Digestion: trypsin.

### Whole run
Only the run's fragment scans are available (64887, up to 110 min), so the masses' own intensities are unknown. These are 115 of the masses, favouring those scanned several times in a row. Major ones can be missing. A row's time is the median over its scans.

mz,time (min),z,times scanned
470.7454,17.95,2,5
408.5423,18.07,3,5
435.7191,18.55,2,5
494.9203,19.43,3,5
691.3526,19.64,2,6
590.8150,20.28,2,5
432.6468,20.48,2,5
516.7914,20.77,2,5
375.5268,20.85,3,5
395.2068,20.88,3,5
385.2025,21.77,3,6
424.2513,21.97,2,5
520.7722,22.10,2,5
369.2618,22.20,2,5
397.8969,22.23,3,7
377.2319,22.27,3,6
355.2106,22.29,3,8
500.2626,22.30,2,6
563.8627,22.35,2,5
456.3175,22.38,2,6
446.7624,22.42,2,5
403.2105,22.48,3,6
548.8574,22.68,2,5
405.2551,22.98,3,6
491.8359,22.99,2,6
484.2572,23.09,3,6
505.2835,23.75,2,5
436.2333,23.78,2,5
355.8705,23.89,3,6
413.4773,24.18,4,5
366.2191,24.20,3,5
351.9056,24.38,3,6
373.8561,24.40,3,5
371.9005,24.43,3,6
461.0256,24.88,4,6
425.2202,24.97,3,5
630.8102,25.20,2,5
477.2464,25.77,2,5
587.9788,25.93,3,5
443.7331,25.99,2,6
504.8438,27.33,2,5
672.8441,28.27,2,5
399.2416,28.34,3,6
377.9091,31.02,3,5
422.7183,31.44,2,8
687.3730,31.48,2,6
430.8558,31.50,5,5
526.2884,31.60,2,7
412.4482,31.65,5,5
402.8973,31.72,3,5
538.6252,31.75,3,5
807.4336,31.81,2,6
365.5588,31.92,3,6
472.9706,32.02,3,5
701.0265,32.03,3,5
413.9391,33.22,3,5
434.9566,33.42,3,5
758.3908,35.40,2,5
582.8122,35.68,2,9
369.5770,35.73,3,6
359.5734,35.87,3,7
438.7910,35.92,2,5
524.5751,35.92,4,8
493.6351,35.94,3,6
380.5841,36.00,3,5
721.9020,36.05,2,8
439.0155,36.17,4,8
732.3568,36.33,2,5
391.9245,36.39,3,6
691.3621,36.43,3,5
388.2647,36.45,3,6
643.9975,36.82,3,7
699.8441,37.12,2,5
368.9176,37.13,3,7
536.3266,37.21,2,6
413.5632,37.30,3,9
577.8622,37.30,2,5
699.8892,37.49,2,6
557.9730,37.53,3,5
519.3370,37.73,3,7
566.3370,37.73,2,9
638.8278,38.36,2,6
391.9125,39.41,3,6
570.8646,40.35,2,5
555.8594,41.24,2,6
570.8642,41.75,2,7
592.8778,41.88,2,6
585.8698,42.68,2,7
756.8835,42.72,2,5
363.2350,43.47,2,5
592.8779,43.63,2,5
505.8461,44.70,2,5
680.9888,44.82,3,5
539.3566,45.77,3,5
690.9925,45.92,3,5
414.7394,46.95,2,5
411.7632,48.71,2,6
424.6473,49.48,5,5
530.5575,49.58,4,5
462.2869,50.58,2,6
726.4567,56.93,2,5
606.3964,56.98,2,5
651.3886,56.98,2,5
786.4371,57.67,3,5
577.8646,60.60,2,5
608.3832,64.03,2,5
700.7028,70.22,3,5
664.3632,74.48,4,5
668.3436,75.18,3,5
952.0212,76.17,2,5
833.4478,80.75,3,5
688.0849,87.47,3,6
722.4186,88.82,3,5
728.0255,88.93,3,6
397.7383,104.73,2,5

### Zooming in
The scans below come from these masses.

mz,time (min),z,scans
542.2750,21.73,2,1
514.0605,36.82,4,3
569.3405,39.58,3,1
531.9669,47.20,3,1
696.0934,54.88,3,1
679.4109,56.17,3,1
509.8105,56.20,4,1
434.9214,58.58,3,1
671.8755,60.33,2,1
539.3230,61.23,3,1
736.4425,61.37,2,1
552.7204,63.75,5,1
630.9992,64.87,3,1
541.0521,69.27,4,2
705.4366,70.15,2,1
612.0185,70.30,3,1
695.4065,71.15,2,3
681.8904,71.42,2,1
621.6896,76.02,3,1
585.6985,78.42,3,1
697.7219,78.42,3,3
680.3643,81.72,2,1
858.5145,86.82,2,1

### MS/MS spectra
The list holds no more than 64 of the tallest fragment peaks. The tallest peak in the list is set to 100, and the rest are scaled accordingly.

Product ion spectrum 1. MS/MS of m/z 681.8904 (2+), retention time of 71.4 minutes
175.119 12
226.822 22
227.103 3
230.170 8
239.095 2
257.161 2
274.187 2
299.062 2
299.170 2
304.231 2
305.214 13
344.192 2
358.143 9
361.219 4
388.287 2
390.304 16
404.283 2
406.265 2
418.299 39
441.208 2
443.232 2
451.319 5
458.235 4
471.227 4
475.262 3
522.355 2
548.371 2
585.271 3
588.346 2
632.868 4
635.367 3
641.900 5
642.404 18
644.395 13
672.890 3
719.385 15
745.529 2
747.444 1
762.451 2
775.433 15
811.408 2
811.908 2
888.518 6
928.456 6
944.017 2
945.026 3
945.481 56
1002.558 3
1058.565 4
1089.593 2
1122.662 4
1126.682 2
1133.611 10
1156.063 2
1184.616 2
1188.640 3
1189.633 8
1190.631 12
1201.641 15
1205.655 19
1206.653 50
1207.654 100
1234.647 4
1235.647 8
Ranked matches:
* (tmtpro)-LPEMINSVR 99%
Annotation:
175.119 12 y1
226.822 22 ?
227.103 3 ?
230.170 8 ?
239.095 2 ?
257.161 2 y2-17
274.187 2 y2
299.062 2 ?
299.170 2 ?
304.231 2 ?
305.214 13 tag ion
344.192 2 y3-17
358.143 9 PEM internal
361.219 4 y3
388.287 2 ?
390.304 16 a1
404.283 2 ?
406.265 2 ?
418.299 39 b1
441.208 2 ?
443.232 2 ?
451.319 5 ?
458.235 4 y4-17
471.227 4 PEMI internal
475.262 3 y4
522.355 2 ?
548.371 2 ?
585.271 3 PEMIN internal
588.346 2 y5
632.868 4 ?
635.367 3 ?
641.900 5 ?
642.404 18 ?
644.395 13 b3
672.890 3 p-18^2
719.385 15 y6
745.529 2 ?
747.444 1 a4
762.451 2 ?
775.433 15 b4
811.408 2 ?
811.908 2 ?
888.518 6 b5
928.456 6 y8-17
944.017 2 ?
945.026 3 ?
945.481 56 y8
1002.558 3 b6
1058.565 4 ?
1089.593 2 b7
1122.662 4 ?
1126.682 2 ?
1133.611 10 ?
1156.063 2 ?
1184.616 2 ?
1188.640 3 ?
1189.633 8 ?
1190.631 12 ?
1201.641 15 ?
1205.655 19 ?
1206.653 50 ?
1207.654 100 ?
1234.647 4 ?
1235.647 8 ?

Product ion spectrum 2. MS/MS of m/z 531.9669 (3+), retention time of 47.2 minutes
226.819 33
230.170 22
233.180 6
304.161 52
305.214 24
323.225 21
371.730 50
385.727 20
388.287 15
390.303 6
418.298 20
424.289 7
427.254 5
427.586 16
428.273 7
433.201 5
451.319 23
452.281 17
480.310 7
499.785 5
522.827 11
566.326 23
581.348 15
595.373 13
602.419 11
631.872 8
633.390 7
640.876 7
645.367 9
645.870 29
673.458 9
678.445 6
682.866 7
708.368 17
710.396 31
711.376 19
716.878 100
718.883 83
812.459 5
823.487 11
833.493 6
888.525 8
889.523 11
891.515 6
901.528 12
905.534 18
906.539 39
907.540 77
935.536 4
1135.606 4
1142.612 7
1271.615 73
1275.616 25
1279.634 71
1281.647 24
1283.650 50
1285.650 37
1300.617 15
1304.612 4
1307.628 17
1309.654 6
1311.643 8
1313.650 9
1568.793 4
Ranked matches:
* (tmtpro)-FNYK(tmtpro)EER 95%
Annotation:
226.819 33 ?
230.170 22 ?
233.180 6 ?
304.161 52 y2
305.214 24 tag ion
323.225 21 ?
371.730 50 ?
385.727 20 ?
388.287 15 ?
390.303 6 ?
418.298 20 ?
424.289 7 a1
427.254 5 ?
427.586 16 ?
428.273 7 ?
433.201 5 y3
451.319 23 ?
452.281 17 b1
480.310 7 ?
499.785 5 ?
522.827 11 ?
566.326 23 b2
581.348 15 b4^2
595.373 13 ?
602.419 11 ?
631.872 8 ?
633.390 7 ?
640.876 7 ?
645.367 9 ?
645.870 29 b5^2
673.458 9 ?
678.445 6 ?
682.866 7 ?
708.368 17 ?
710.396 31 b6^2
711.376 19 b3-18
716.878 100 ?
718.883 83 ?
812.459 5 ?
823.487 11 ?
833.493 6 ?
888.525 8 ?
889.523 11 ?
891.515 6 ?
901.528 12 ?
905.534 18 ?
906.539 39 ?
907.540 77 ?
935.536 4 ?
1135.606 4 ?
1142.612 7 y6
1271.615 73 ?
1275.616 25 ?
1279.634 71 ?
1281.647 24 ?
1283.650 50 ?
1285.650 37 ?
1300.617 15 ?
1304.612 4 ?
1307.628 17 ?
1309.654 6 ?
1311.643 8 ?
1313.650 9 ?
1568.793 4 ?

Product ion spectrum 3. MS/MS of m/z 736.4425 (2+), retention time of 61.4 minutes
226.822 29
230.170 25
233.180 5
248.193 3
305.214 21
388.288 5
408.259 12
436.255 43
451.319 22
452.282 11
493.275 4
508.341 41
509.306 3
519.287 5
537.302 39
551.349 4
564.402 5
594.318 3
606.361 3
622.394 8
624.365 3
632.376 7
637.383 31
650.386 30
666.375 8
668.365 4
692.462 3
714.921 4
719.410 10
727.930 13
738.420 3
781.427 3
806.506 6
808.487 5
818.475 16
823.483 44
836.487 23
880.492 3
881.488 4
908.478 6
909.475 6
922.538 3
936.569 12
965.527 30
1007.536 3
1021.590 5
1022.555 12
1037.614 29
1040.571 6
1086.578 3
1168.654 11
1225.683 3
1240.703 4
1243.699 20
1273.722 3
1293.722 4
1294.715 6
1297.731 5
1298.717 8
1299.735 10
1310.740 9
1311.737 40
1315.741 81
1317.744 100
Ranked matches:
* (tmtpro)-FVDNQLK(tmtpro) 90%
Annotation:
226.822 29 ?
230.170 25 ?
233.180 5 ?
248.193 3 ?
305.214 21 tag ion
388.288 5 ?
408.259 12 ?
436.255 43 ?
451.319 22 y1
452.282 11 b1
493.275 4 ?
508.341 41 ?
509.306 3 ?
519.287 5 ?
537.302 39 ?
551.349 4 b2
564.402 5 y2
594.318 3 ?
606.361 3 ?
622.394 8 ?
624.365 3 ?
632.376 7 ?
637.383 31 ?
650.386 30 ?
666.375 8 b3
668.365 4 ?
692.462 3 y3
714.921 4 ?
719.410 10 ?
727.930 13 p-17^2
738.420 3 ?
781.427 3 ?
806.506 6 y4
808.487 5 ?
818.475 16 ?
823.483 44 ?
836.487 23 ?
880.492 3 ?
881.488 4 ?
908.478 6 b5
909.475 6 b5 13C
922.538 3 ?
936.569 12 ?
965.527 30 ?
1007.536 3 ?
1021.590 5 ?
1022.555 12 ?
1037.614 29 ?
1040.571 6 ?
1086.578 3 ?
1168.654 11 ?
1225.683 3 ?
1240.703 4 ?
1243.699 20 ?
1273.722 3 ?
1293.722 4 ?
1294.715 6 ?
1297.731 5 ?
1298.717 8 ?
1299.735 10 ?
1310.740 9 ?
1311.737 40 ?
1315.741 81 ?
1317.744 100 ?
Likely also present: (tmtpro)-MTISVEGK(tmtpro)/2 at m/z 736.93, with y2 (508.341) | b2 (537.302) | y3 (637.383) | b3 (650.386) | y5 (823.483) | b5 (836.487) | y6 (936.569) | b6 (965.527) | b7 (1022.555) | y7 (1037.614)

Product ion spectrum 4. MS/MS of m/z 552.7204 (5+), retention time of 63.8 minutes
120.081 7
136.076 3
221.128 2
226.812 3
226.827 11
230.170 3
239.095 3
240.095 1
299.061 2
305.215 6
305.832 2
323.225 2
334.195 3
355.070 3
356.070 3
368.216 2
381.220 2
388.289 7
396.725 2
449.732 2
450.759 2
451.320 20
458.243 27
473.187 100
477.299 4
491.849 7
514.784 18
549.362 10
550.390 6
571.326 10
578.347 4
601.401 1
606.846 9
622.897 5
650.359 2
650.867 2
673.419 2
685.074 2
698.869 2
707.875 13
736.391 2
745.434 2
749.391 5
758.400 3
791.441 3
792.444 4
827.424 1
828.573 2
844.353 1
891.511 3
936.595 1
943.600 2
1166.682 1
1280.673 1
Ranked matches:
* (tmtpro)-RAMHDIIASDTFDK(tmtpro)VK(tmtpro) 99%
Annotation:
120.081 7 immonium F
136.076 3 ?
221.128 2 ?
226.812 3 ?
226.827 11 ?
230.170 3 ?
239.095 3 ?
240.095 1 ?
299.061 2 ?
305.215 6 tag ion
305.832 2 b5^3
323.225 2 ?
334.195 3 ?
355.070 3 ?
356.070 3 ?
368.216 2 ?
381.220 2 b7^3
388.289 7 ?
396.725 2 ?
449.732 2 b5-17^2
450.759 2 ?
451.320 20 y1
458.243 27 b5^2
473.187 100 ?
477.299 4 ?
491.849 7 y3^2
514.784 18 b6^2
549.362 10 y4^2
550.390 6 y2
571.326 10 b7^2
578.347 4 ?
601.401 1 ?
606.846 9 b8^2
622.897 5 y5^2
650.359 2 b9^2
650.867 2 b9^2 13C
673.419 2 y6^2
685.074 2 ?
698.869 2 b10-18^2
707.875 13 b10^2
736.391 2 ?
745.434 2 ?
749.391 5 b11-18^2
758.400 3 b11^2
791.441 3 ?
792.444 4 ?
827.424 1 ?
828.573 2 ?
844.353 1 ?
891.511 3 ?
936.595 1 ?
943.600 2 ?
1166.682 1 ?
1280.673 1 ?

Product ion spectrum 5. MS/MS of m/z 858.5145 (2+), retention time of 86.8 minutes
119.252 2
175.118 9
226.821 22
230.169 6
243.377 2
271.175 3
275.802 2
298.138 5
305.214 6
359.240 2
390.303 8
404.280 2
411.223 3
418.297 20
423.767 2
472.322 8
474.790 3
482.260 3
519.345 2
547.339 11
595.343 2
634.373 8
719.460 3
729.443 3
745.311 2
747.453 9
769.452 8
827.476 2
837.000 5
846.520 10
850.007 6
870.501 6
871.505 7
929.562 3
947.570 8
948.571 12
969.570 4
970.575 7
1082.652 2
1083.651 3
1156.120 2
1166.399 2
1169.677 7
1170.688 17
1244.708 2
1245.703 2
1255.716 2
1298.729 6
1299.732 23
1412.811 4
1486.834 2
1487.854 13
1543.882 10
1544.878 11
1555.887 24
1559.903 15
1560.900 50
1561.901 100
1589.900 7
Ranked matches:
* (tmtpro)-IESLVTPAELALR 99%
Annotation:
119.252 2 ?
175.118 9 y1
226.821 22 ?
230.169 6 ?
243.377 2 ?
271.175 3 y2-17
275.802 2 ?
298.138 5 PAE internal
305.214 6 tag ion
359.240 2 y3
390.303 8 a1
404.280 2 ?
411.223 3 PAEL internal
418.297 20 b1
423.767 2 ?
472.322 8 y4
474.790 3 ?
482.260 3 PAELA internal
519.345 2 a2
547.339 11 b2
595.343 2 PAELAL internal
634.373 8 b3
719.460 3 a4
729.443 3 b4-18
745.311 2 ?
747.453 9 b4
769.452 8 y7
827.476 2 ?
837.000 5 ?
846.520 10 b5
850.007 6 p-17^2
870.501 6 y8
871.505 7 ?
929.562 3 b6-18
947.570 8 b6
948.571 12 ?
969.570 4 y9
970.575 7 ?
1082.652 2 y10
1083.651 3 ?
1156.120 2 ?
1166.399 2 ?
1169.677 7 y11
1170.688 17 ?
1244.708 2 b9
1245.703 2 b9 13C
1255.716 2 ?
1298.729 6 y12
1299.732 23 ?
1412.811 4 ?
1486.834 2 ?
1487.854 13 ?
1543.882 10 ?
1544.878 11 ?
1555.887 24 ?
1559.903 15 ?
1560.900 50 ?
1561.901 100 ?
1589.900 7 ?

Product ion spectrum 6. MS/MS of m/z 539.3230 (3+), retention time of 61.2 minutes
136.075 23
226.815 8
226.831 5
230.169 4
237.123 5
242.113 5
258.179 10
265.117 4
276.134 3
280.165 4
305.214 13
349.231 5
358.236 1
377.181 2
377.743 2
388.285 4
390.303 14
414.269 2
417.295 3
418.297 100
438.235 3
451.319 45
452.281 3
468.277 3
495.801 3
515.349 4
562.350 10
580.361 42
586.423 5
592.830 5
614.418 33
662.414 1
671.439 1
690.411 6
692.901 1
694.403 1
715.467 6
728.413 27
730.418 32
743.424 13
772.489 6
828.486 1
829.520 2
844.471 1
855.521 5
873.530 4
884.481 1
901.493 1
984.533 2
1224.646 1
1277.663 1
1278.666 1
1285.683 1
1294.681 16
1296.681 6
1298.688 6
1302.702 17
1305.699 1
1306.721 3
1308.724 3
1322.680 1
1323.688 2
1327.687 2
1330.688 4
Ranked matches:
* (tmtpro)-IPVTGTYEK(tmtpro) 99%
Annotation:
136.075 23 immonium Y
226.815 8 ?
226.831 5 ?
230.169 4 ?
237.123 5 TY-28 internal
242.113 5 ?
258.179 10 ?
265.117 4 TY internal
276.134 3 ?
280.165 4 ?
305.214 13 tag ion
349.231 5 ?
358.236 1 ?
377.181 2 ?
377.743 2 ?
388.285 4 ?
390.303 14 a1
414.269 2 ?
417.295 3 ?
418.297 100 b1
438.235 3 ?
451.319 45 y1
452.281 3 ?
468.277 3 ?
495.801 3 ?
515.349 4 b2
562.350 10 y2-18
580.361 42 y2
586.423 5 a3
592.830 5 ?
614.418 33 b3
662.414 1 ?
671.439 1 ?
690.411 6 ?
692.901 1 ?
694.403 1 ?
715.467 6 b4
728.413 27 ?
730.418 32 ?
743.424 13 y3
772.489 6 b5
828.486 1 ?
829.520 2 ?
844.471 1 y4
855.521 5 b6-18
873.530 4 b6
884.481 1 ?
901.493 1 y5
984.533 2 y6-18
1224.646 1 ?
1277.663 1 ?
1278.666 1 ?
1285.683 1 ?
1294.681 16 ?
1296.681 6 ?
1298.688 6 ?
1302.702 17 ?
1305.699 1 ?
1306.721 3 ?
1308.724 3 ?
1322.680 1 ?
1323.688 2 ?
1327.687 2 ?
1330.688 4 ?

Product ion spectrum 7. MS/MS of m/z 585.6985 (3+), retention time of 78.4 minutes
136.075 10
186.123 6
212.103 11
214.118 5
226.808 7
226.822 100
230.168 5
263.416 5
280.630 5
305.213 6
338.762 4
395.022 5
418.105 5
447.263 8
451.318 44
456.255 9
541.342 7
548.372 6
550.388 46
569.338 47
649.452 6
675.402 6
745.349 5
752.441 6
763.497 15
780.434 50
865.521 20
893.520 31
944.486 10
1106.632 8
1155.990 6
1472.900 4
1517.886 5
Ranked matches:
* RADLIPNLVNVVK(tmtpro) 99%
Annotation:
136.075 10 ?
186.123 6 VN-28 internal
212.103 11 PN internal
214.118 5 VN internal
226.808 7 ?
226.822 100 ?
230.168 5 ?
263.416 5 ?
280.630 5 ?
305.213 6 tag ion
338.762 4 ?
395.022 5 ?
418.105 5 ?
447.263 8 b8^2
451.318 44 y1
456.255 9 b4
541.342 7 a5
548.372 6 ?
550.388 46 y2
569.338 47 b5
649.452 6 y3
675.402 6 ?
745.349 5 ?
752.441 6 a7
763.497 15 y4
780.434 50 b7
865.521 20 a8
893.520 31 b8
944.486 10 ?
1106.632 8 b10
1155.990 6 ?
1472.900 4 ?
1517.886 5 ?

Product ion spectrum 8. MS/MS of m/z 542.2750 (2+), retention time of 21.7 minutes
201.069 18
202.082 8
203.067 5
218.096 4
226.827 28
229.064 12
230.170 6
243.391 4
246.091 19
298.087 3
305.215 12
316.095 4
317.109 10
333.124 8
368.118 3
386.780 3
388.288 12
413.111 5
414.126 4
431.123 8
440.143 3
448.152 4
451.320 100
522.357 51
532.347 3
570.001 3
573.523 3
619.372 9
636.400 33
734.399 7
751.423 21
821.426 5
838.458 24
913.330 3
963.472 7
Ranked matches:
* MNSDNAK(tmtpro) 99%
Annotation:
201.069 18 ?
202.082 8 NS internal
203.067 5 SD internal
218.096 4 a2
226.827 28 ?
229.064 12 b2-17
230.170 6 ?
243.391 4 ?
246.091 19 b2
298.087 3 ?
305.215 12 tag ion
316.095 4 b3-17
317.109 10 NSD internal
333.124 8 b3
368.118 3 ?
386.780 3 ?
388.288 12 ?
413.111 5 ?
414.126 4 ?
431.123 8 b4-17
440.143 3 ?
448.152 4 b4
451.320 100 y1
522.357 51 y2
532.347 3 ?
570.001 3 ?
573.523 3 ?
619.372 9 y3-17
636.400 33 y3
734.399 7 y4-17
751.423 21 y4
821.426 5 y5-17
838.458 24 y5
913.330 3 ?
963.472 7 ?

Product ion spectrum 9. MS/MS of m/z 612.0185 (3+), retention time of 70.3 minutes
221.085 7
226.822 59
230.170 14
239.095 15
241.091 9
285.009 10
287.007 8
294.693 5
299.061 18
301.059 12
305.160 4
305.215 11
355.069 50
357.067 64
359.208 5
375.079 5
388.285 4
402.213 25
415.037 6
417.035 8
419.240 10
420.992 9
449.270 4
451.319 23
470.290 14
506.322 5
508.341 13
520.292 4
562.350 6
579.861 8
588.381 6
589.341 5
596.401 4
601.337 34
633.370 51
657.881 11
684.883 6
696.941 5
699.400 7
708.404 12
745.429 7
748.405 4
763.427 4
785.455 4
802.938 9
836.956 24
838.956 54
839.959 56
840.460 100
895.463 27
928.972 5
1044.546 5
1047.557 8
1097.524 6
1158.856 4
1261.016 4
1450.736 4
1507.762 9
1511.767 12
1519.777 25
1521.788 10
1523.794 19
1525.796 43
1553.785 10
Ranked matches:
* (tmtpro)-K(tmtpro)SDFDLTPFR 99%
Annotation:
221.085 7 ?
226.822 59 ?
230.170 14 ?
239.095 15 ?
241.091 9 ?
285.009 10 ?
287.007 8 ?
294.693 5 ?
299.061 18 ?
301.059 12 ?
305.160 4 y2-17
305.215 11 tag ion
355.069 50 ?
357.067 64 ?
359.208 5 ?
375.079 5 ?
388.285 4 ?
402.213 25 y3-17
415.037 6 ?
417.035 8 ?
419.240 10 y3
420.992 9 ?
449.270 4 ?
451.319 23 ?
470.290 14 b3^2
506.322 5 ?
508.341 13 ?
520.292 4 y4
562.350 6 ?
579.861 8 ?
588.381 6 ?
589.341 5 ?
596.401 4 ?
601.337 34 b5^2
633.370 51 y5
657.881 11 b6^2
684.883 6 ?
696.941 5 ?
699.400 7 b7-18^2
708.404 12 b7^2
745.429 7 ?
748.405 4 y6
763.427 4 ?
785.455 4 ?
802.938 9 ?
836.956 24 ?
838.956 54 ?
839.959 56 ?
840.460 100 ?
895.463 27 y7
928.972 5 ?
1044.546 5 ?
1047.557 8 ?
1097.524 6 y9
1158.856 4 ?
1261.016 4 ?
1450.736 4 ?
1507.762 9 ?
1511.767 12 ?
1519.777 25 ?
1521.788 10 ?
1523.794 19 ?
1525.796 43 ?
1553.785 10 ?

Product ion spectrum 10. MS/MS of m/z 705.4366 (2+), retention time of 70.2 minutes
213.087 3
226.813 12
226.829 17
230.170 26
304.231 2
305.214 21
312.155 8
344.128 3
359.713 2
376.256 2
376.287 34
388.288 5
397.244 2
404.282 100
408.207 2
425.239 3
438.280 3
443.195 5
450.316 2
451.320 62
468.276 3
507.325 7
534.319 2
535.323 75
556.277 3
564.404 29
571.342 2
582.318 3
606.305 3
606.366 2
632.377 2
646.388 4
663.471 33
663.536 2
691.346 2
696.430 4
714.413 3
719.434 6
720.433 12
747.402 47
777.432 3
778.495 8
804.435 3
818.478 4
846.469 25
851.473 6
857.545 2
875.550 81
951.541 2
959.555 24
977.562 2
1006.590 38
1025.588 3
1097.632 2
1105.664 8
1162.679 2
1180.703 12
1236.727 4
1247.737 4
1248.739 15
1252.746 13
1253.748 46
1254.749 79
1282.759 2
Ranked matches:
* (tmtpro)-VMPDVIK(tmtpro) 99%
Annotation:
213.087 3 PD internal
226.813 12 ?
226.829 17 ?
230.170 26 ?
304.231 2 ?
305.214 21 tag ion
312.155 8 PDV internal
344.128 3 MPD internal
359.713 2 ?
376.256 2 ?
376.287 34 a1
388.288 5 ?
397.244 2 ?
404.282 100 b1
408.207 2 ?
425.239 3 PDVI internal
438.280 3 y5^2
443.195 5 MPDV internal
450.316 2 ?
451.320 62 y1
468.276 3 ?
507.325 7 a2
534.319 2 ?
535.323 75 b2
556.277 3 ?
564.404 29 y2
571.342 2 ?
582.318 3 ?
606.305 3 ?
606.366 2 ?
632.377 2 b3
646.388 4 ?
663.471 33 y3
663.536 2 ?
691.346 2 ?
696.430 4 p-18^2
714.413 3 ?
719.434 6 ?
720.433 12 ?
747.402 47 b4
777.432 3 ?
778.495 8 y4
804.435 3 ?
818.478 4 a5
846.469 25 b5
851.473 6 ?
857.545 2 y5-18
875.550 81 y5
951.541 2 ?
959.555 24 b6
977.562 2 ?
1006.590 38 y6
1025.588 3 ?
1097.632 2 ?
1105.664 8 ?
1162.679 2 ?
1180.703 12 ?
1236.727 4 ?
1247.737 4 ?
1248.739 15 ?
1252.746 13 ?
1253.748 46 ?
1254.749 79 ?
1282.759 2 ?

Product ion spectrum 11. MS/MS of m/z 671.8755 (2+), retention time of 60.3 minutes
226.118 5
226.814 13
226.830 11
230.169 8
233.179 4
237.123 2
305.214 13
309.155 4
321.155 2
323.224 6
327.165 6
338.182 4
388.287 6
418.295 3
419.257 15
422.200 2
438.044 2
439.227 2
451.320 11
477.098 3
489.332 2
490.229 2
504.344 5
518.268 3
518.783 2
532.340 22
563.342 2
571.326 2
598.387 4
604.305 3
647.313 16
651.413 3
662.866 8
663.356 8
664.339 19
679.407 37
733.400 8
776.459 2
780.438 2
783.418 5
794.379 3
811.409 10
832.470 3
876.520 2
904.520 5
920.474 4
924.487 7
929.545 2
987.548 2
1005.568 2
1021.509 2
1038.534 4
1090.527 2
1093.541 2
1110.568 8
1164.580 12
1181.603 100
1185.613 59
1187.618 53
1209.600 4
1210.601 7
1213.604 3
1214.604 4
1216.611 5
Ranked matches:
* (tmtpro)-NIFPQTYR 99%
Annotation:
226.118 5 ?
226.814 13 ?
226.830 11 ?
230.169 8 ?
233.179 4 ?
237.123 2 ?
305.214 13 tag ion
309.155 4 PQT-18 internal
321.155 2 y2-17
323.224 6 ?
327.165 6 PQT internal
338.182 4 y2
388.287 6 ?
418.295 3 ?
419.257 15 b1
422.200 2 y3-17
438.044 2 ?
439.227 2 y3
451.320 11 ?
477.098 3 ?
489.332 2 ?
490.229 2 PQTY internal
504.344 5 a2
518.268 3 ?
518.783 2 ?
532.340 22 b2
563.342 2 ?
571.326 2 ?
598.387 4 ?
604.305 3 ?
647.313 16 y5-17
651.413 3 a3
662.866 8 p-18^2
663.356 8 p-17^2
664.339 19 y5
679.407 37 b3
733.400 8 ?
776.459 2 b4
780.438 2 ?
783.418 5 ?
794.379 3 y6-17
811.409 10 y6
832.470 3 ?
876.520 2 a5
904.520 5 b5
920.474 4 ?
924.487 7 y7
929.545 2 ?
987.548 2 b6-18
1005.568 2 b6
1021.509 2 ?
1038.534 4 ?
1090.527 2 ?
1093.541 2 ?
1110.568 8 ?
1164.580 12 ?
1181.603 100 ?
1185.613 59 ?
1187.618 53 ?
1209.600 4 ?
1210.601 7 ?
1213.604 3 ?
1214.604 4 ?
1216.611 5 ?

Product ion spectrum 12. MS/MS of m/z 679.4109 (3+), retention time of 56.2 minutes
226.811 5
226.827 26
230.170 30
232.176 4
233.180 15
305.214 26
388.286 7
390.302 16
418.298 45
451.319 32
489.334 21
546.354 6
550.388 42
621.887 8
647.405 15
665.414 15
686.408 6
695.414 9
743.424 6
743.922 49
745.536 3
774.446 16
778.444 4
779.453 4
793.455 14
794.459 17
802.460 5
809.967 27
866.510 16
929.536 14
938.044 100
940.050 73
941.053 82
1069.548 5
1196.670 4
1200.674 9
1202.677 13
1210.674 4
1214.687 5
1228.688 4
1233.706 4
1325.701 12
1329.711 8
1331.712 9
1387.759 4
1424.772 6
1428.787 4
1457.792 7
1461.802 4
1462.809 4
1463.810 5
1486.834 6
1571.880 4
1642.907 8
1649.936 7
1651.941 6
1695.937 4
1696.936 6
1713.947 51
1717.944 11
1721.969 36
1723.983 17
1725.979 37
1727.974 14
Ranked matches:
* (tmtpro)-LAGTYK(tmtpro)EDVK(tmtpro) 99%
Annotation:
226.811 5 ?
226.827 26 ?
230.170 30 ?
232.176 4 ?
233.180 15 ?
305.214 26 tag ion
388.286 7 ?
390.302 16 a1
418.298 45 b1
451.319 32 y1
489.334 21 b2
546.354 6 b3
550.388 42 y2
621.887 8 b6^2
647.405 15 b4
665.414 15 y3
686.408 6 b7^2
695.414 9 y6^2
743.424 6 ?
743.922 49 b8^2
745.536 3 ?
774.446 16 y8^2
778.444 4 ?
779.453 4 ?
793.455 14 b9^2
794.459 17 y4
802.460 5 ?
809.967 27 y9^2
866.510 16 ?
929.536 14 ?
938.044 100 ?
940.050 73 ?
941.053 82 ?
1069.548 5 ?
1196.670 4 ?
1200.674 9 ?
1202.677 13 ?
1210.674 4 ?
1214.687 5 ?
1228.688 4 ?
1233.706 4 ?
1325.701 12 ?
1329.711 8 ?
1331.712 9 ?
1387.759 4 ?
1424.772 6 ?
1428.787 4 ?
1457.792 7 ?
1461.802 4 ?
1462.809 4 ?
1463.810 5 ?
1486.834 6 b8
1571.880 4 ?
1642.907 8 ?
1649.936 7 ?
1651.941 6 ?
1695.937 4 ?
1696.936 6 ?
1713.947 51 ?
1717.944 11 ?
1721.969 36 ?
1723.983 17 ?
1725.979 37 ?
1727.974 14 ?

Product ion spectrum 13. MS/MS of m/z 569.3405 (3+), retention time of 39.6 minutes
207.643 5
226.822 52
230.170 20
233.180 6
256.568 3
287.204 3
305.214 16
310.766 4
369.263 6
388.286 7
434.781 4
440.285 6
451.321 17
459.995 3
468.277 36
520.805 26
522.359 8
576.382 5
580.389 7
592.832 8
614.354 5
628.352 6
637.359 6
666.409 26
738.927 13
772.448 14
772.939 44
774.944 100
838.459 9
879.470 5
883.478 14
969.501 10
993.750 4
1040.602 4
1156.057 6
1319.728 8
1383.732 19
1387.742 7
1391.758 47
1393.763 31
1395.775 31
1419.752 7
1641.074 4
Ranked matches:
* (tmtpro)-K(tmtpro)MGN(deam)GSAK(tmtpro) 98%
Annotation:
207.643 5 ?
226.822 52 ?
230.170 20 ?
233.180 6 ?
256.568 3 ?
287.204 3 ?
305.214 16 tag ion
310.766 4 ?
369.263 6 b1^2
388.286 7 ?
434.781 4 b2^2
440.285 6 ?
451.321 17 y1
459.995 3 ?
468.277 36 ?
520.805 26 b4^2
522.359 8 y2
576.382 5 ?
580.389 7 ?
592.832 8 b6^2
614.354 5 ?
628.352 6 b7^2
637.359 6 ?
666.409 26 y4
738.927 13 ?
772.448 14 ?
772.939 44 ?
774.944 100 ?
838.459 9 y6
879.470 5 ?
883.478 14 ?
969.501 10 y7
993.750 4 ?
1040.602 4 b4
1156.057 6 ?
1319.728 8 ?
1383.732 19 ?
1387.742 7 ?
1391.758 47 ?
1393.763 31 ?
1395.775 31 ?
1419.752 7 ?
1641.074 4 ?

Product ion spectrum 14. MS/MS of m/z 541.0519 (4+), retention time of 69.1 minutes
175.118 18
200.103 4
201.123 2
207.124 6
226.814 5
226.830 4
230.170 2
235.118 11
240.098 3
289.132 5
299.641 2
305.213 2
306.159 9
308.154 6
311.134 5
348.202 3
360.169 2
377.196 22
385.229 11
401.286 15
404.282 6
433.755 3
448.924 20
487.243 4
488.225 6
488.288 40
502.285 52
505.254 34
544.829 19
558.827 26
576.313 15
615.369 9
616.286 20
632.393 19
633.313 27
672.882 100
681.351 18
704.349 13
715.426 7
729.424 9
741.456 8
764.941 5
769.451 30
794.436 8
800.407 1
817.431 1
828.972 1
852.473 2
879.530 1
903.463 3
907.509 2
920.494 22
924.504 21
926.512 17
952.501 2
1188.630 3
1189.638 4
Ranked matches:
* (tmtpro)-VVEHPHILDIAQQAMR 99%
Annotation:
175.118 18 y1
200.103 4 AQ internal
201.123 2 ?
207.124 6 HP-28 internal
226.814 5 ?
226.830 4 ?
230.170 2 ?
235.118 11 HP internal
240.098 3 ?
289.132 5 y2-17
299.641 2 ?
305.213 2 tag ion
306.159 9 y2
308.154 6 ?
311.134 5 ?
348.202 3 PHI internal
360.169 2 y3-17
377.196 22 y3
385.229 11 b4^2
401.286 15 ?
404.282 6 b1
433.755 3 b5^2
448.924 20 b9^3
487.243 4 y4-18
488.225 6 y4-17
488.288 40 ?
502.285 52 b6^2
505.254 34 y4
544.829 19 ?
558.827 26 b7^2
576.313 15 PHILD internal
615.369 9 b8^2
616.286 20 y5-17
632.393 19 b3
633.313 27 y5
672.882 100 b9^2
681.351 18 ?
704.349 13 y6
715.426 7 ?
729.424 9 b10^2
741.456 8 a4
764.941 5 b11^2
769.451 30 b4
794.436 8 ?
800.407 1 y7-17
817.431 1 y7
828.972 1 b12^2
852.473 2 ?
879.530 1 ?
903.463 3 ?
907.509 2 ?
920.494 22 ?
924.504 21 ?
926.512 17 ?
952.501 2 ?
1188.630 3 ?
1189.638 4 ?

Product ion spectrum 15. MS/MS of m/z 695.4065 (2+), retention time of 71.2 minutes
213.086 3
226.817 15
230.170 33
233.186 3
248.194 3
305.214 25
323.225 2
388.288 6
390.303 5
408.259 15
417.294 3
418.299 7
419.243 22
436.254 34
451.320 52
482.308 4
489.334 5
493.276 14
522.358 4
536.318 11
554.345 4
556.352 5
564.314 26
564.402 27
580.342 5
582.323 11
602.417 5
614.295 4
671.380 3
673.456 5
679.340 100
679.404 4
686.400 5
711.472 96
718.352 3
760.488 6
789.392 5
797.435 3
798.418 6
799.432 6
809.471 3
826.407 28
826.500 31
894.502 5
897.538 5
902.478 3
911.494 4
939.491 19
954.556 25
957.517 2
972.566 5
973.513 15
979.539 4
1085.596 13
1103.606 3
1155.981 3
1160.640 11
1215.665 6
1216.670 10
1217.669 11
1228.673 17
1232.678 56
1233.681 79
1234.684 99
Ranked matches:
* (tmtpro)-MGAN(deam)FLK(tmtpro) 99%
Annotation:
213.086 3 ?
226.817 15 ?
230.170 33 ?
233.186 3 ?
248.194 3 ?
305.214 25 tag ion
323.225 2 ?
388.288 6 ?
390.303 5 ?
408.259 15 a1
417.294 3 ?
418.299 7 ?
419.243 22 ?
436.254 34 b1
451.320 52 y1
482.308 4 ?
489.334 5 ?
493.276 14 b2
522.358 4 ?
536.318 11 a3
554.345 4 ?
556.352 5 ?
564.314 26 b3
564.402 27 y2
580.342 5 ?
582.323 11 ?
602.417 5 ?
614.295 4 ?
671.380 3 ?
673.456 5 ?
679.340 100 b4
679.404 4 ?
686.400 5 p-18^2
711.472 96 y3
718.352 3 ?
760.488 6 ?
789.392 5 ?
797.435 3 ?
798.418 6 a5
799.432 6 ?
809.471 3 y4-17
826.407 28 b5
826.500 31 y4
894.502 5 ?
897.538 5 y5
902.478 3 ?
911.494 4 a6
939.491 19 b6
954.556 25 y6
957.517 2 ?
972.566 5 ?
973.513 15 ?
979.539 4 ?
1085.596 13 ?
1103.606 3 ?
1155.981 3 ?
1160.640 11 ?
1215.665 6 ?
1216.670 10 ?
1217.669 11 ?
1228.673 17 ?
1232.678 56 ?
1233.681 79 ?
1234.684 99 ?

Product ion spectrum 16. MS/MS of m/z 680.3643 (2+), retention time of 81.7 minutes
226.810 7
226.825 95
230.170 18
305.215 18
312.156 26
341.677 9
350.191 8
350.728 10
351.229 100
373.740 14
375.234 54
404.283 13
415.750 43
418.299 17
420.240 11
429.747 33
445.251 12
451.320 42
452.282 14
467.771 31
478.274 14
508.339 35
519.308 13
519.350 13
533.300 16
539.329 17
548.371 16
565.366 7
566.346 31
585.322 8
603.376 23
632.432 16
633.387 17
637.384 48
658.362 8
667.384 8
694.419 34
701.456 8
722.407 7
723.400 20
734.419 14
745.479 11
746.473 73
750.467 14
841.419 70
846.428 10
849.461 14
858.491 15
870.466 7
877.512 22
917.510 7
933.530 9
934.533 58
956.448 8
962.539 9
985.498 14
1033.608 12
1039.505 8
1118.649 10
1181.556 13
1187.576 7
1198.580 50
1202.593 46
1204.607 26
Ranked matches:
* (tmtpro)-VDGFFDSLR 90%
Annotation:
226.810 7 ?
226.825 95 ?
230.170 18 ?
305.215 18 tag ion
312.156 26 ?
341.677 9 ?
350.191 8 ?
350.728 10 ?
351.229 100 ?
373.740 14 ?
375.234 54 y3
404.283 13 b1
415.750 43 ?
418.299 17 ?
420.240 11 ?
429.747 33 ?
445.251 12 ?
451.320 42 ?
452.282 14 ?
467.771 31 ?
478.274 14 ?
508.339 35 ?
519.308 13 b2
519.350 13 ?
533.300 16 ?
539.329 17 ?
548.371 16 ?
565.366 7 ?
566.346 31 ?
585.322 8 ?
603.376 23 ?
632.432 16 ?
633.387 17 ?
637.384 48 ?
658.362 8 ?
667.384 8 ?
694.419 34 ?
701.456 8 ?
722.407 7 ?
723.400 20 b4
734.419 14 ?
745.479 11 ?
746.473 73 ?
750.467 14 ?
841.419 70 y7
846.428 10 ?
849.461 14 ?
858.491 15 ?
870.466 7 b5
877.512 22 ?
917.510 7 ?
933.530 9 ?
934.533 58 ?
956.448 8 y8
962.539 9 ?
985.498 14 b6
1033.608 12 ?
1039.505 8 ?
1118.649 10 ?
1181.556 13 ?
1187.576 7 ?
1198.580 50 ?
1202.593 46 ?
1204.607 26 ?

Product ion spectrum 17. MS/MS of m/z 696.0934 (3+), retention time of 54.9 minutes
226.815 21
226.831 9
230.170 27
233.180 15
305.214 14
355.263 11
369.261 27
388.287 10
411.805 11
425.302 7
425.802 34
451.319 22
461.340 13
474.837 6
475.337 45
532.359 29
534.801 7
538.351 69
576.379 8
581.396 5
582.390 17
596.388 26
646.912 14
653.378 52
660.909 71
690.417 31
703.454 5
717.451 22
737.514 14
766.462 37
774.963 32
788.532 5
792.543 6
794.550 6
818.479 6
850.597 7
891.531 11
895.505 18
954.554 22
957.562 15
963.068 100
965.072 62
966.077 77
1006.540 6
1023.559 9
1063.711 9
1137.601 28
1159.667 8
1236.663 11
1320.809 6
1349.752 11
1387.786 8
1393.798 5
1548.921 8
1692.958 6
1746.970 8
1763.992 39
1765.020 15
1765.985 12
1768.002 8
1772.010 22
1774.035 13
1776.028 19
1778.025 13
Ranked matches:
* (tmtpro)-K(tmtpro)LVNQEIDSK(tmtpro) 99%
Annotation:
226.815 21 ?
226.831 9 ?
230.170 27 ?
233.180 15 ?
305.214 14 tag ion
355.263 11 ?
369.261 27 b1^2
388.287 10 ?
411.805 11 ?
425.302 7 ?
425.802 34 b2^2
451.319 22 y1
461.340 13 ?
474.837 6 ?
475.337 45 b3^2
532.359 29 b4^2
534.801 7 ?
538.351 69 y2
576.379 8 ?
581.396 5 ?
582.390 17 ?
596.388 26 b5^2
646.912 14 ?
653.378 52 y3
660.909 71 b6^2
690.417 31 p-17^3
703.454 5 ?
717.451 22 b7^2
737.514 14 b1
766.462 37 y4
774.963 32 b8^2
788.532 5 ?
792.543 6 ?
794.550 6 ?
818.479 6 b9^2
850.597 7 b2
891.531 11 ?
895.505 18 y5
954.554 22 ?
957.562 15 ?
963.068 100 ?
965.072 62 ?
966.077 77 ?
1006.540 6 y6-17
1023.559 9 y6
1063.711 9 b4
1137.601 28 y7
1159.667 8 ?
1236.663 11 y8
1320.809 6 b6
1349.752 11 y9
1387.786 8 ?
1393.798 5 ?
1548.921 8 b8
1692.958 6 ?
1746.970 8 ?
1763.992 39 ?
1765.020 15 ?
1765.985 12 ?
1768.002 8 ?
1772.010 22 ?
1774.035 13 ?
1776.028 19 ?
1778.025 13 ?

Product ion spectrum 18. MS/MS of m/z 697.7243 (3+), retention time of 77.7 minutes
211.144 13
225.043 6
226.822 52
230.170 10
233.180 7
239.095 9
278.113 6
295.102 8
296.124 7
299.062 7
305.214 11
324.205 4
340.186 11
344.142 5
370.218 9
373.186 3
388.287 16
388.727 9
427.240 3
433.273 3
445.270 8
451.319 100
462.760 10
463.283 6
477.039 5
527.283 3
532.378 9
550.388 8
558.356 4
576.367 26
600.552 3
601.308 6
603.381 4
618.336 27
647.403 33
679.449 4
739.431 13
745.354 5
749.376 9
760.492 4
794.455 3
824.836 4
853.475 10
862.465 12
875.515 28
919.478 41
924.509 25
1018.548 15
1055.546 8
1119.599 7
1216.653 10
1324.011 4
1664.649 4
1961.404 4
Ranked matches:
* K(tmtpro)VDIDPTVGLMPFQAR 85%
* (tmtpro)-KVDIDPTVGLMPFQAR 15%
Annotation for the leading candidate:
211.144 13 ?
225.043 6 ?
226.822 52 ?
230.170 10 ?
233.180 7 ?
239.095 9 ?
278.113 6 ?
295.102 8 ?
296.124 7 ?
299.062 7 ?
305.214 11 tag ion
324.205 4 b3^2
340.186 11 ?
344.142 5 DID internal
370.218 9 ?
373.186 3 PFQ internal
388.287 16 ?
388.727 9 ?
427.240 3 ?
433.273 3 ?
445.270 8 ?
451.319 100 ?
462.760 10 ?
463.283 6 ?
477.039 5 ?
527.283 3 ?
532.378 9 b2
550.388 8 ?
558.356 4 ?
576.367 26 ?
600.552 3 ?
601.308 6 y5-17
603.381 4 ?
618.336 27 y5
647.403 33 b3
679.449 4 ?
739.431 13 ?
745.354 5 ?
749.376 9 y6
760.492 4 b4
794.455 3 ?
824.836 4 ?
853.475 10 ?
862.465 12 y7
875.515 28 b5
919.478 41 y8
924.509 25 ?
1018.548 15 y9
1055.546 8 ?
1119.599 7 y10
1216.653 10 y11
1324.011 4 ?
1664.649 4 ?
1961.404 4 ?

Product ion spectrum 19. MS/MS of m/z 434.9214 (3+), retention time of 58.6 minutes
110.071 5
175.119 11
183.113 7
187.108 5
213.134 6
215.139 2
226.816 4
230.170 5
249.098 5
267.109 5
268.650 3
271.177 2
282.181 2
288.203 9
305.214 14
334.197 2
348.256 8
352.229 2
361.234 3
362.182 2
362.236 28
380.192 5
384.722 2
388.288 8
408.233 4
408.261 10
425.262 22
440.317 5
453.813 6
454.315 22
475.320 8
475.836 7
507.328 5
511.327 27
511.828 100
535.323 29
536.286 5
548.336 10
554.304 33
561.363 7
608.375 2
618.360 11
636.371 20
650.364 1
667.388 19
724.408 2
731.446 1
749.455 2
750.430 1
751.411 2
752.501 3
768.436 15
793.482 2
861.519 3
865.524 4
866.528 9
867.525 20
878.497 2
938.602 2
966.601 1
Ranked matches:
* (tmtpro)-MVTLEHLR 99%
Annotation:
110.071 5 immonium H
175.119 11 y1
183.113 7 ?
187.108 5 ?
213.134 6 y3^2
215.139 2 ?
226.816 4 ?
230.170 5 ?
249.098 5 ?
267.109 5 ?
268.650 3 y4-18^2
271.177 2 y2-17
282.181 2 ?
288.203 9 y2
305.214 14 tag ion
334.197 2 y5^2
348.256 8 ?
352.229 2 ?
361.234 3 ?
362.182 2 LEH-18 internal
362.236 28 ?
380.192 5 LEH internal
384.722 2 y6^2
388.288 8 ?
408.233 4 y3-17
408.261 10 a1
425.262 22 y3
440.317 5 ?
453.813 6 ?
454.315 22 ?
475.320 8 ?
475.836 7 ?
507.328 5 a2
511.327 27 ?
511.828 100 ?
535.323 29 b2
536.286 5 ?
548.336 10 ?
554.304 33 y4
561.363 7 ?
608.375 2 a3
618.360 11 b3-18
636.371 20 b3
650.364 1 y5-17
667.388 19 y5
724.408 2 ?
731.446 1 b4-18
749.455 2 b4
750.430 1 y6-18
751.411 2 y6-17
752.501 3 ?
768.436 15 y6
793.482 2 ?
861.519 3 ?
865.524 4 ?
866.528 9 ?
867.525 20 ?
878.497 2 b5
938.602 2 ?
966.601 1 ?

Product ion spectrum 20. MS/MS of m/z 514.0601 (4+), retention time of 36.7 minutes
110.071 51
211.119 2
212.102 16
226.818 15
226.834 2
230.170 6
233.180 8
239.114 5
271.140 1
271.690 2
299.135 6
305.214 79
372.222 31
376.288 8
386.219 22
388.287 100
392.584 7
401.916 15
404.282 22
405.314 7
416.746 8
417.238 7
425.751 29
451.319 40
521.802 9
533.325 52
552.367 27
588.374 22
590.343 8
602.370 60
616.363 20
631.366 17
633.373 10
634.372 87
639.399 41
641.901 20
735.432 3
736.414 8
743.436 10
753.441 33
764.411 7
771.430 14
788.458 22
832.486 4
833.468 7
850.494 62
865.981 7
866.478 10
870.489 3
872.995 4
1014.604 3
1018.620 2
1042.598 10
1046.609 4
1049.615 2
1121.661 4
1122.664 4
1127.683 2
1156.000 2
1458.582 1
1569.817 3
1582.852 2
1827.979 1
Ranked matches:
* (tmtpro)-VETHK(tmtpro)PNSTK(tmtpro) 99%
Annotation:
110.071 51 immonium H
211.119 2 TH-28 internal
212.102 16 PN internal
226.818 15 ?
226.834 2 ?
230.170 6 ?
233.180 8 ?
239.114 5 TH internal
271.140 1 ?
271.690 2 ?
299.135 6 PNS internal
305.214 79 tag ion
372.222 31 ?
376.288 8 a1
386.219 22 b4^2
388.287 100 ?
392.584 7 ?
401.916 15 b5^3
404.282 22 b1
405.314 7 ?
416.746 8 y5-18^2
417.238 7 y5-17^2
425.751 29 y5^2
451.319 40 y1
521.802 9 ?
533.325 52 b2
552.367 27 y2
588.374 22 ?
590.343 8 ?
602.370 60 b5^2
616.363 20 b3-18
631.366 17 ?
633.373 10 ?
634.372 87 b3
639.399 41 y3
641.901 20 y6^2
735.432 3 y4-18
736.414 8 y4-17
743.436 10 a4
753.441 33 y4
764.411 7 ?
771.430 14 b4
788.458 22 ?
832.486 4 y5-18
833.468 7 y5-17
850.494 62 y5
865.981 7 ?
866.478 10 ?
870.489 3 ?
872.995 4 ?
1014.604 3 ?
1018.620 2 ?
1042.598 10 ?
1046.609 4 ?
1049.615 2 ?
1121.661 4 ?
1122.664 4 ?
1127.683 2 ?
1156.000 2 ?
1458.582 1 ?
1569.817 3 ?
1582.852 2 ?
1827.979 1 ?

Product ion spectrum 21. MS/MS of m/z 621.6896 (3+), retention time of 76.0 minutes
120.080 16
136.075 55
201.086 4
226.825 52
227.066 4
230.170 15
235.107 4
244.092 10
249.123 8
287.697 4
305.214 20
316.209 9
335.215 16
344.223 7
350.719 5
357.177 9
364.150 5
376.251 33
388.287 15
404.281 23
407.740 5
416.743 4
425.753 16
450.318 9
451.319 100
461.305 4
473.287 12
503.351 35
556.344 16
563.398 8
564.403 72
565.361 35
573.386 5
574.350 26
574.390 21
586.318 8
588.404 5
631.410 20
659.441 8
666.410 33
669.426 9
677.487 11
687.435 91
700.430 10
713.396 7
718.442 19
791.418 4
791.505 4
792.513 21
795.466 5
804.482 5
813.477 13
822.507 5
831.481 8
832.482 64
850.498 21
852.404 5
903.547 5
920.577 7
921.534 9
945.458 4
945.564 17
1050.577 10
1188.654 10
Ranked matches:
* (tmtpro)-APTLYAEFTNK(tmtpro) 99%
Annotation:
120.080 16 immonium F
136.075 55 immonium Y
201.086 4 AE internal
226.825 52 ?
227.066 4 ?
230.170 15 ?
235.107 4 YA internal
244.092 10 ?
249.123 8 FT internal
287.697 4 ?
305.214 20 tag ion
316.209 9 ?
335.215 16 ?
344.223 7 ?
350.719 5 ?
357.177 9 ?
364.150 5 YAE internal
376.251 33 b1
388.287 15 ?
404.281 23 ?
407.740 5 ?
416.743 4 ?
425.753 16 ?
450.318 9 ?
451.319 100 y1
461.305 4 ?
473.287 12 ?
503.351 35 ?
556.344 16 b3-18
563.398 8 ?
564.403 72 ?
565.361 35 y2
573.386 5 ?
574.350 26 b3
574.390 21 ?
586.318 8 ?
588.404 5 ?
631.410 20 ?
659.441 8 a4
666.410 33 y3
669.426 9 b4-18
677.487 11 ?
687.435 91 b4
700.430 10 ?
713.396 7 ?
718.442 19 ?
791.418 4 ?
791.505 4 ?
792.513 21 ?
795.466 5 y4-18
804.482 5 ?
813.477 13 y4
822.507 5 a5
831.481 8 ?
832.482 64 b5-18
850.498 21 b5
852.404 5 ?
903.547 5 ?
920.577 7 ?
921.534 9 b6
945.458 4 ?
945.564 17 ?
1050.577 10 b7
1188.654 10 ?
Likely also present: (tmtpro)-VVAGSNLQDIIK(tmtpro)/3 at m/z 622.38, with b2 (503.351) | y2 (564.403) | b3 (574.390) | b4 (631.410) | y3 (677.487) | b5 (718.442) | y4 (792.513) | y5 (920.577) | b7 (945.564) | b9 (1188.654)

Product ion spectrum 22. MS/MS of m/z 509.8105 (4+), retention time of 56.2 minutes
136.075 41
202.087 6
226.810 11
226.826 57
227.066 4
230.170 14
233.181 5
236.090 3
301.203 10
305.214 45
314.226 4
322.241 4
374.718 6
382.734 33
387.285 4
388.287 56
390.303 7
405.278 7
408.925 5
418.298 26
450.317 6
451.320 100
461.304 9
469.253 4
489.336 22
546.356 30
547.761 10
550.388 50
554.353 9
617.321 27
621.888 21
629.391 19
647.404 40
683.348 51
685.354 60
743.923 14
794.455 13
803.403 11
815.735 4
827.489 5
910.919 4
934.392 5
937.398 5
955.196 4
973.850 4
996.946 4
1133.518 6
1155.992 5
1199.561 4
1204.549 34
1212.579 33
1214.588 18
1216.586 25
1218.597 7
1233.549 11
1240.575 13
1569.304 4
Same neutral mass as scan 12, at another charge and at about the same time. The peaks in common include that scan's b2, b3, b4, b6^2, b8^2, y1, y2 and y4.
Ranked matches:
* (tmtpro)-LAGTYK(tmtpro)EDVK(tmtpro) 99%
Annotation:
136.075 41 immonium Y
202.087 6 ?
226.810 11 ?
226.826 57 ?
227.066 4 ?
230.170 14 ?
233.181 5 ?
236.090 3 ?
301.203 10 ?
305.214 45 tag ion
314.226 4 ?
322.241 4 ?
374.718 6 ?
382.734 33 ?
387.285 4 ?
388.287 56 ?
390.303 7 a1
405.278 7 ?
408.925 5 ?
418.298 26 b1
450.317 6 ?
451.320 100 y1
461.304 9 ?
469.253 4 ?
489.336 22 b2
546.356 30 b3
547.761 10 ?
550.388 50 y2
554.353 9 ?
617.321 27 ?
621.888 21 b6^2
629.391 19 b4-18
647.404 40 b4
683.348 51 ?
685.354 60 ?
743.923 14 b8^2
794.455 13 y4
803.403 11 ?
815.735 4 ?
827.489 5 ?
910.919 4 ?
934.392 5 ?
937.398 5 ?
955.196 4 ?
973.850 4 ?
996.946 4 ?
1133.518 6 ?
1155.992 5 ?
1199.561 4 ?
1204.549 34 ?
1212.579 33 ?
1214.588 18 ?
1216.586 25 ?
1218.597 7 ?
1233.549 11 ?
1240.575 13 ?
1569.304 4 ?

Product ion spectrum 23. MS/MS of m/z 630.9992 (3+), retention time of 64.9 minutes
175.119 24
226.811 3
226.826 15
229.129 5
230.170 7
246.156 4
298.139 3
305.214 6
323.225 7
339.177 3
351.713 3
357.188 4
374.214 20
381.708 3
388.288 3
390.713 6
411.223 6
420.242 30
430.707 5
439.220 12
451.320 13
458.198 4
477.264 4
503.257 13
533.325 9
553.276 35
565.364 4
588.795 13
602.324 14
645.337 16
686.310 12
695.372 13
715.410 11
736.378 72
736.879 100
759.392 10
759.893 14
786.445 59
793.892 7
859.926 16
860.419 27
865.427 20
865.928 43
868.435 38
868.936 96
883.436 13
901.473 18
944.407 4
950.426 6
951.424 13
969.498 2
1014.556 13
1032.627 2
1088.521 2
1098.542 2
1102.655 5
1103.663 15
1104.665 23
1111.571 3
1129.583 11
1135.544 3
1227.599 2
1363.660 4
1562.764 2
Ranked matches:
* (tmtpro)-N(deam)GERDIDALVEQAR 99%
Annotation:
175.119 24 y1
226.811 3 ?
226.826 15 ?
229.129 5 y2-17
230.170 7 ?
246.156 4 y2
298.139 3 ?
305.214 6 tag ion
323.225 7 ?
339.177 3 ?
351.713 3 ?
357.188 4 y3-17
374.214 20 y3
381.708 3 b4^2
388.288 3 ?
390.713 6 ?
411.223 6 ?
420.242 30 b1
430.707 5 b5-17^2
439.220 12 b5^2
451.320 13 ?
458.198 4 GERD internal
477.264 4 b2
503.257 13 y4
533.325 9 ?
553.276 35 b7^2
565.364 4 ?
588.795 13 b8^2
602.324 14 y5
645.337 16 b9^2
686.310 12 ?
695.372 13 ?
715.410 11 y6
736.378 72 y13^2
736.879 100 y13^2 13C
759.392 10 b11^2
759.893 14 b11^2 13C
786.445 59 y7
793.892 7 ?
859.926 16 ?
860.419 27 ?
865.427 20 ?
865.928 43 ?
868.435 38 ?
868.936 96 ?
883.436 13 ?
901.473 18 y8
944.407 4 ?
950.426 6 ?
951.424 13 ?
969.498 2 ?
1014.556 13 y9
1032.627 2 ?
1088.521 2 b7-17
1098.542 2 ?
1102.655 5 ?
1103.663 15 ?
1104.665 23 ?
1111.571 3 y10-18
1129.583 11 y10
1135.544 3 ?
1227.599 2 ?
1363.660 4 ?
1562.764 2 ?

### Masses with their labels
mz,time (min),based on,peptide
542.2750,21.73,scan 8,MNSDNAK(tmtpro)
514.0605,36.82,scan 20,(tmtpro)-VETHK(tmtpro)PNSTK(tmtpro)
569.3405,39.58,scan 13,(tmtpro)-K(tmtpro)MGN(deam)GSAK(tmtpro)
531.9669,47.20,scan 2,(tmtpro)-FNYK(tmtpro)EER
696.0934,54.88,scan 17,(tmtpro)-K(tmtpro)LVNQEIDSK(tmtpro)
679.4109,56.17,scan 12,(tmtpro)-LAGTYK(tmtpro)EDVK(tmtpro)
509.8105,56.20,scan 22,(tmtpro)-LAGTYK(tmtpro)EDVK(tmtpro)
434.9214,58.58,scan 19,(tmtpro)-MVTLEHLR
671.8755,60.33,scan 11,(tmtpro)-NIFPQTYR
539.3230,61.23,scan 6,(tmtpro)-IPVTGTYEK(tmtpro)
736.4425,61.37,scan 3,(tmtpro)-FVDNQLK(tmtpro)
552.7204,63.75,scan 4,(tmtpro)-RAMHDIIASDTFDK(tmtpro)VK(tmtpro)
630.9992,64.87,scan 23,(tmtpro)-N(deam)GERDIDALVEQAR
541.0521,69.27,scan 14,(tmtpro)-VVEHPHILDIAQQAMR
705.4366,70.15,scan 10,(tmtpro)-VMPDVIK(tmtpro)
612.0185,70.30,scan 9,(tmtpro)-K(tmtpro)SDFDLTPFR
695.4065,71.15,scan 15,(tmtpro)-MGAN(deam)FLK(tmtpro)
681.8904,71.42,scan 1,(tmtpro)-LPEMINSVR
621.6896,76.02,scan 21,(tmtpro)-APTLYAEFTNK(tmtpro)
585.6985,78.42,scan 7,RADLIPNLVNVVK(tmtpro)
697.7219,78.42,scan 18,K(tmtpro)VDIDPTVGLMPFQAR (site uncertain)
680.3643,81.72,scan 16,(tmtpro)-VDGFFDSLR
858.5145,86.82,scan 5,(tmtpro)-IESLVTPAELALR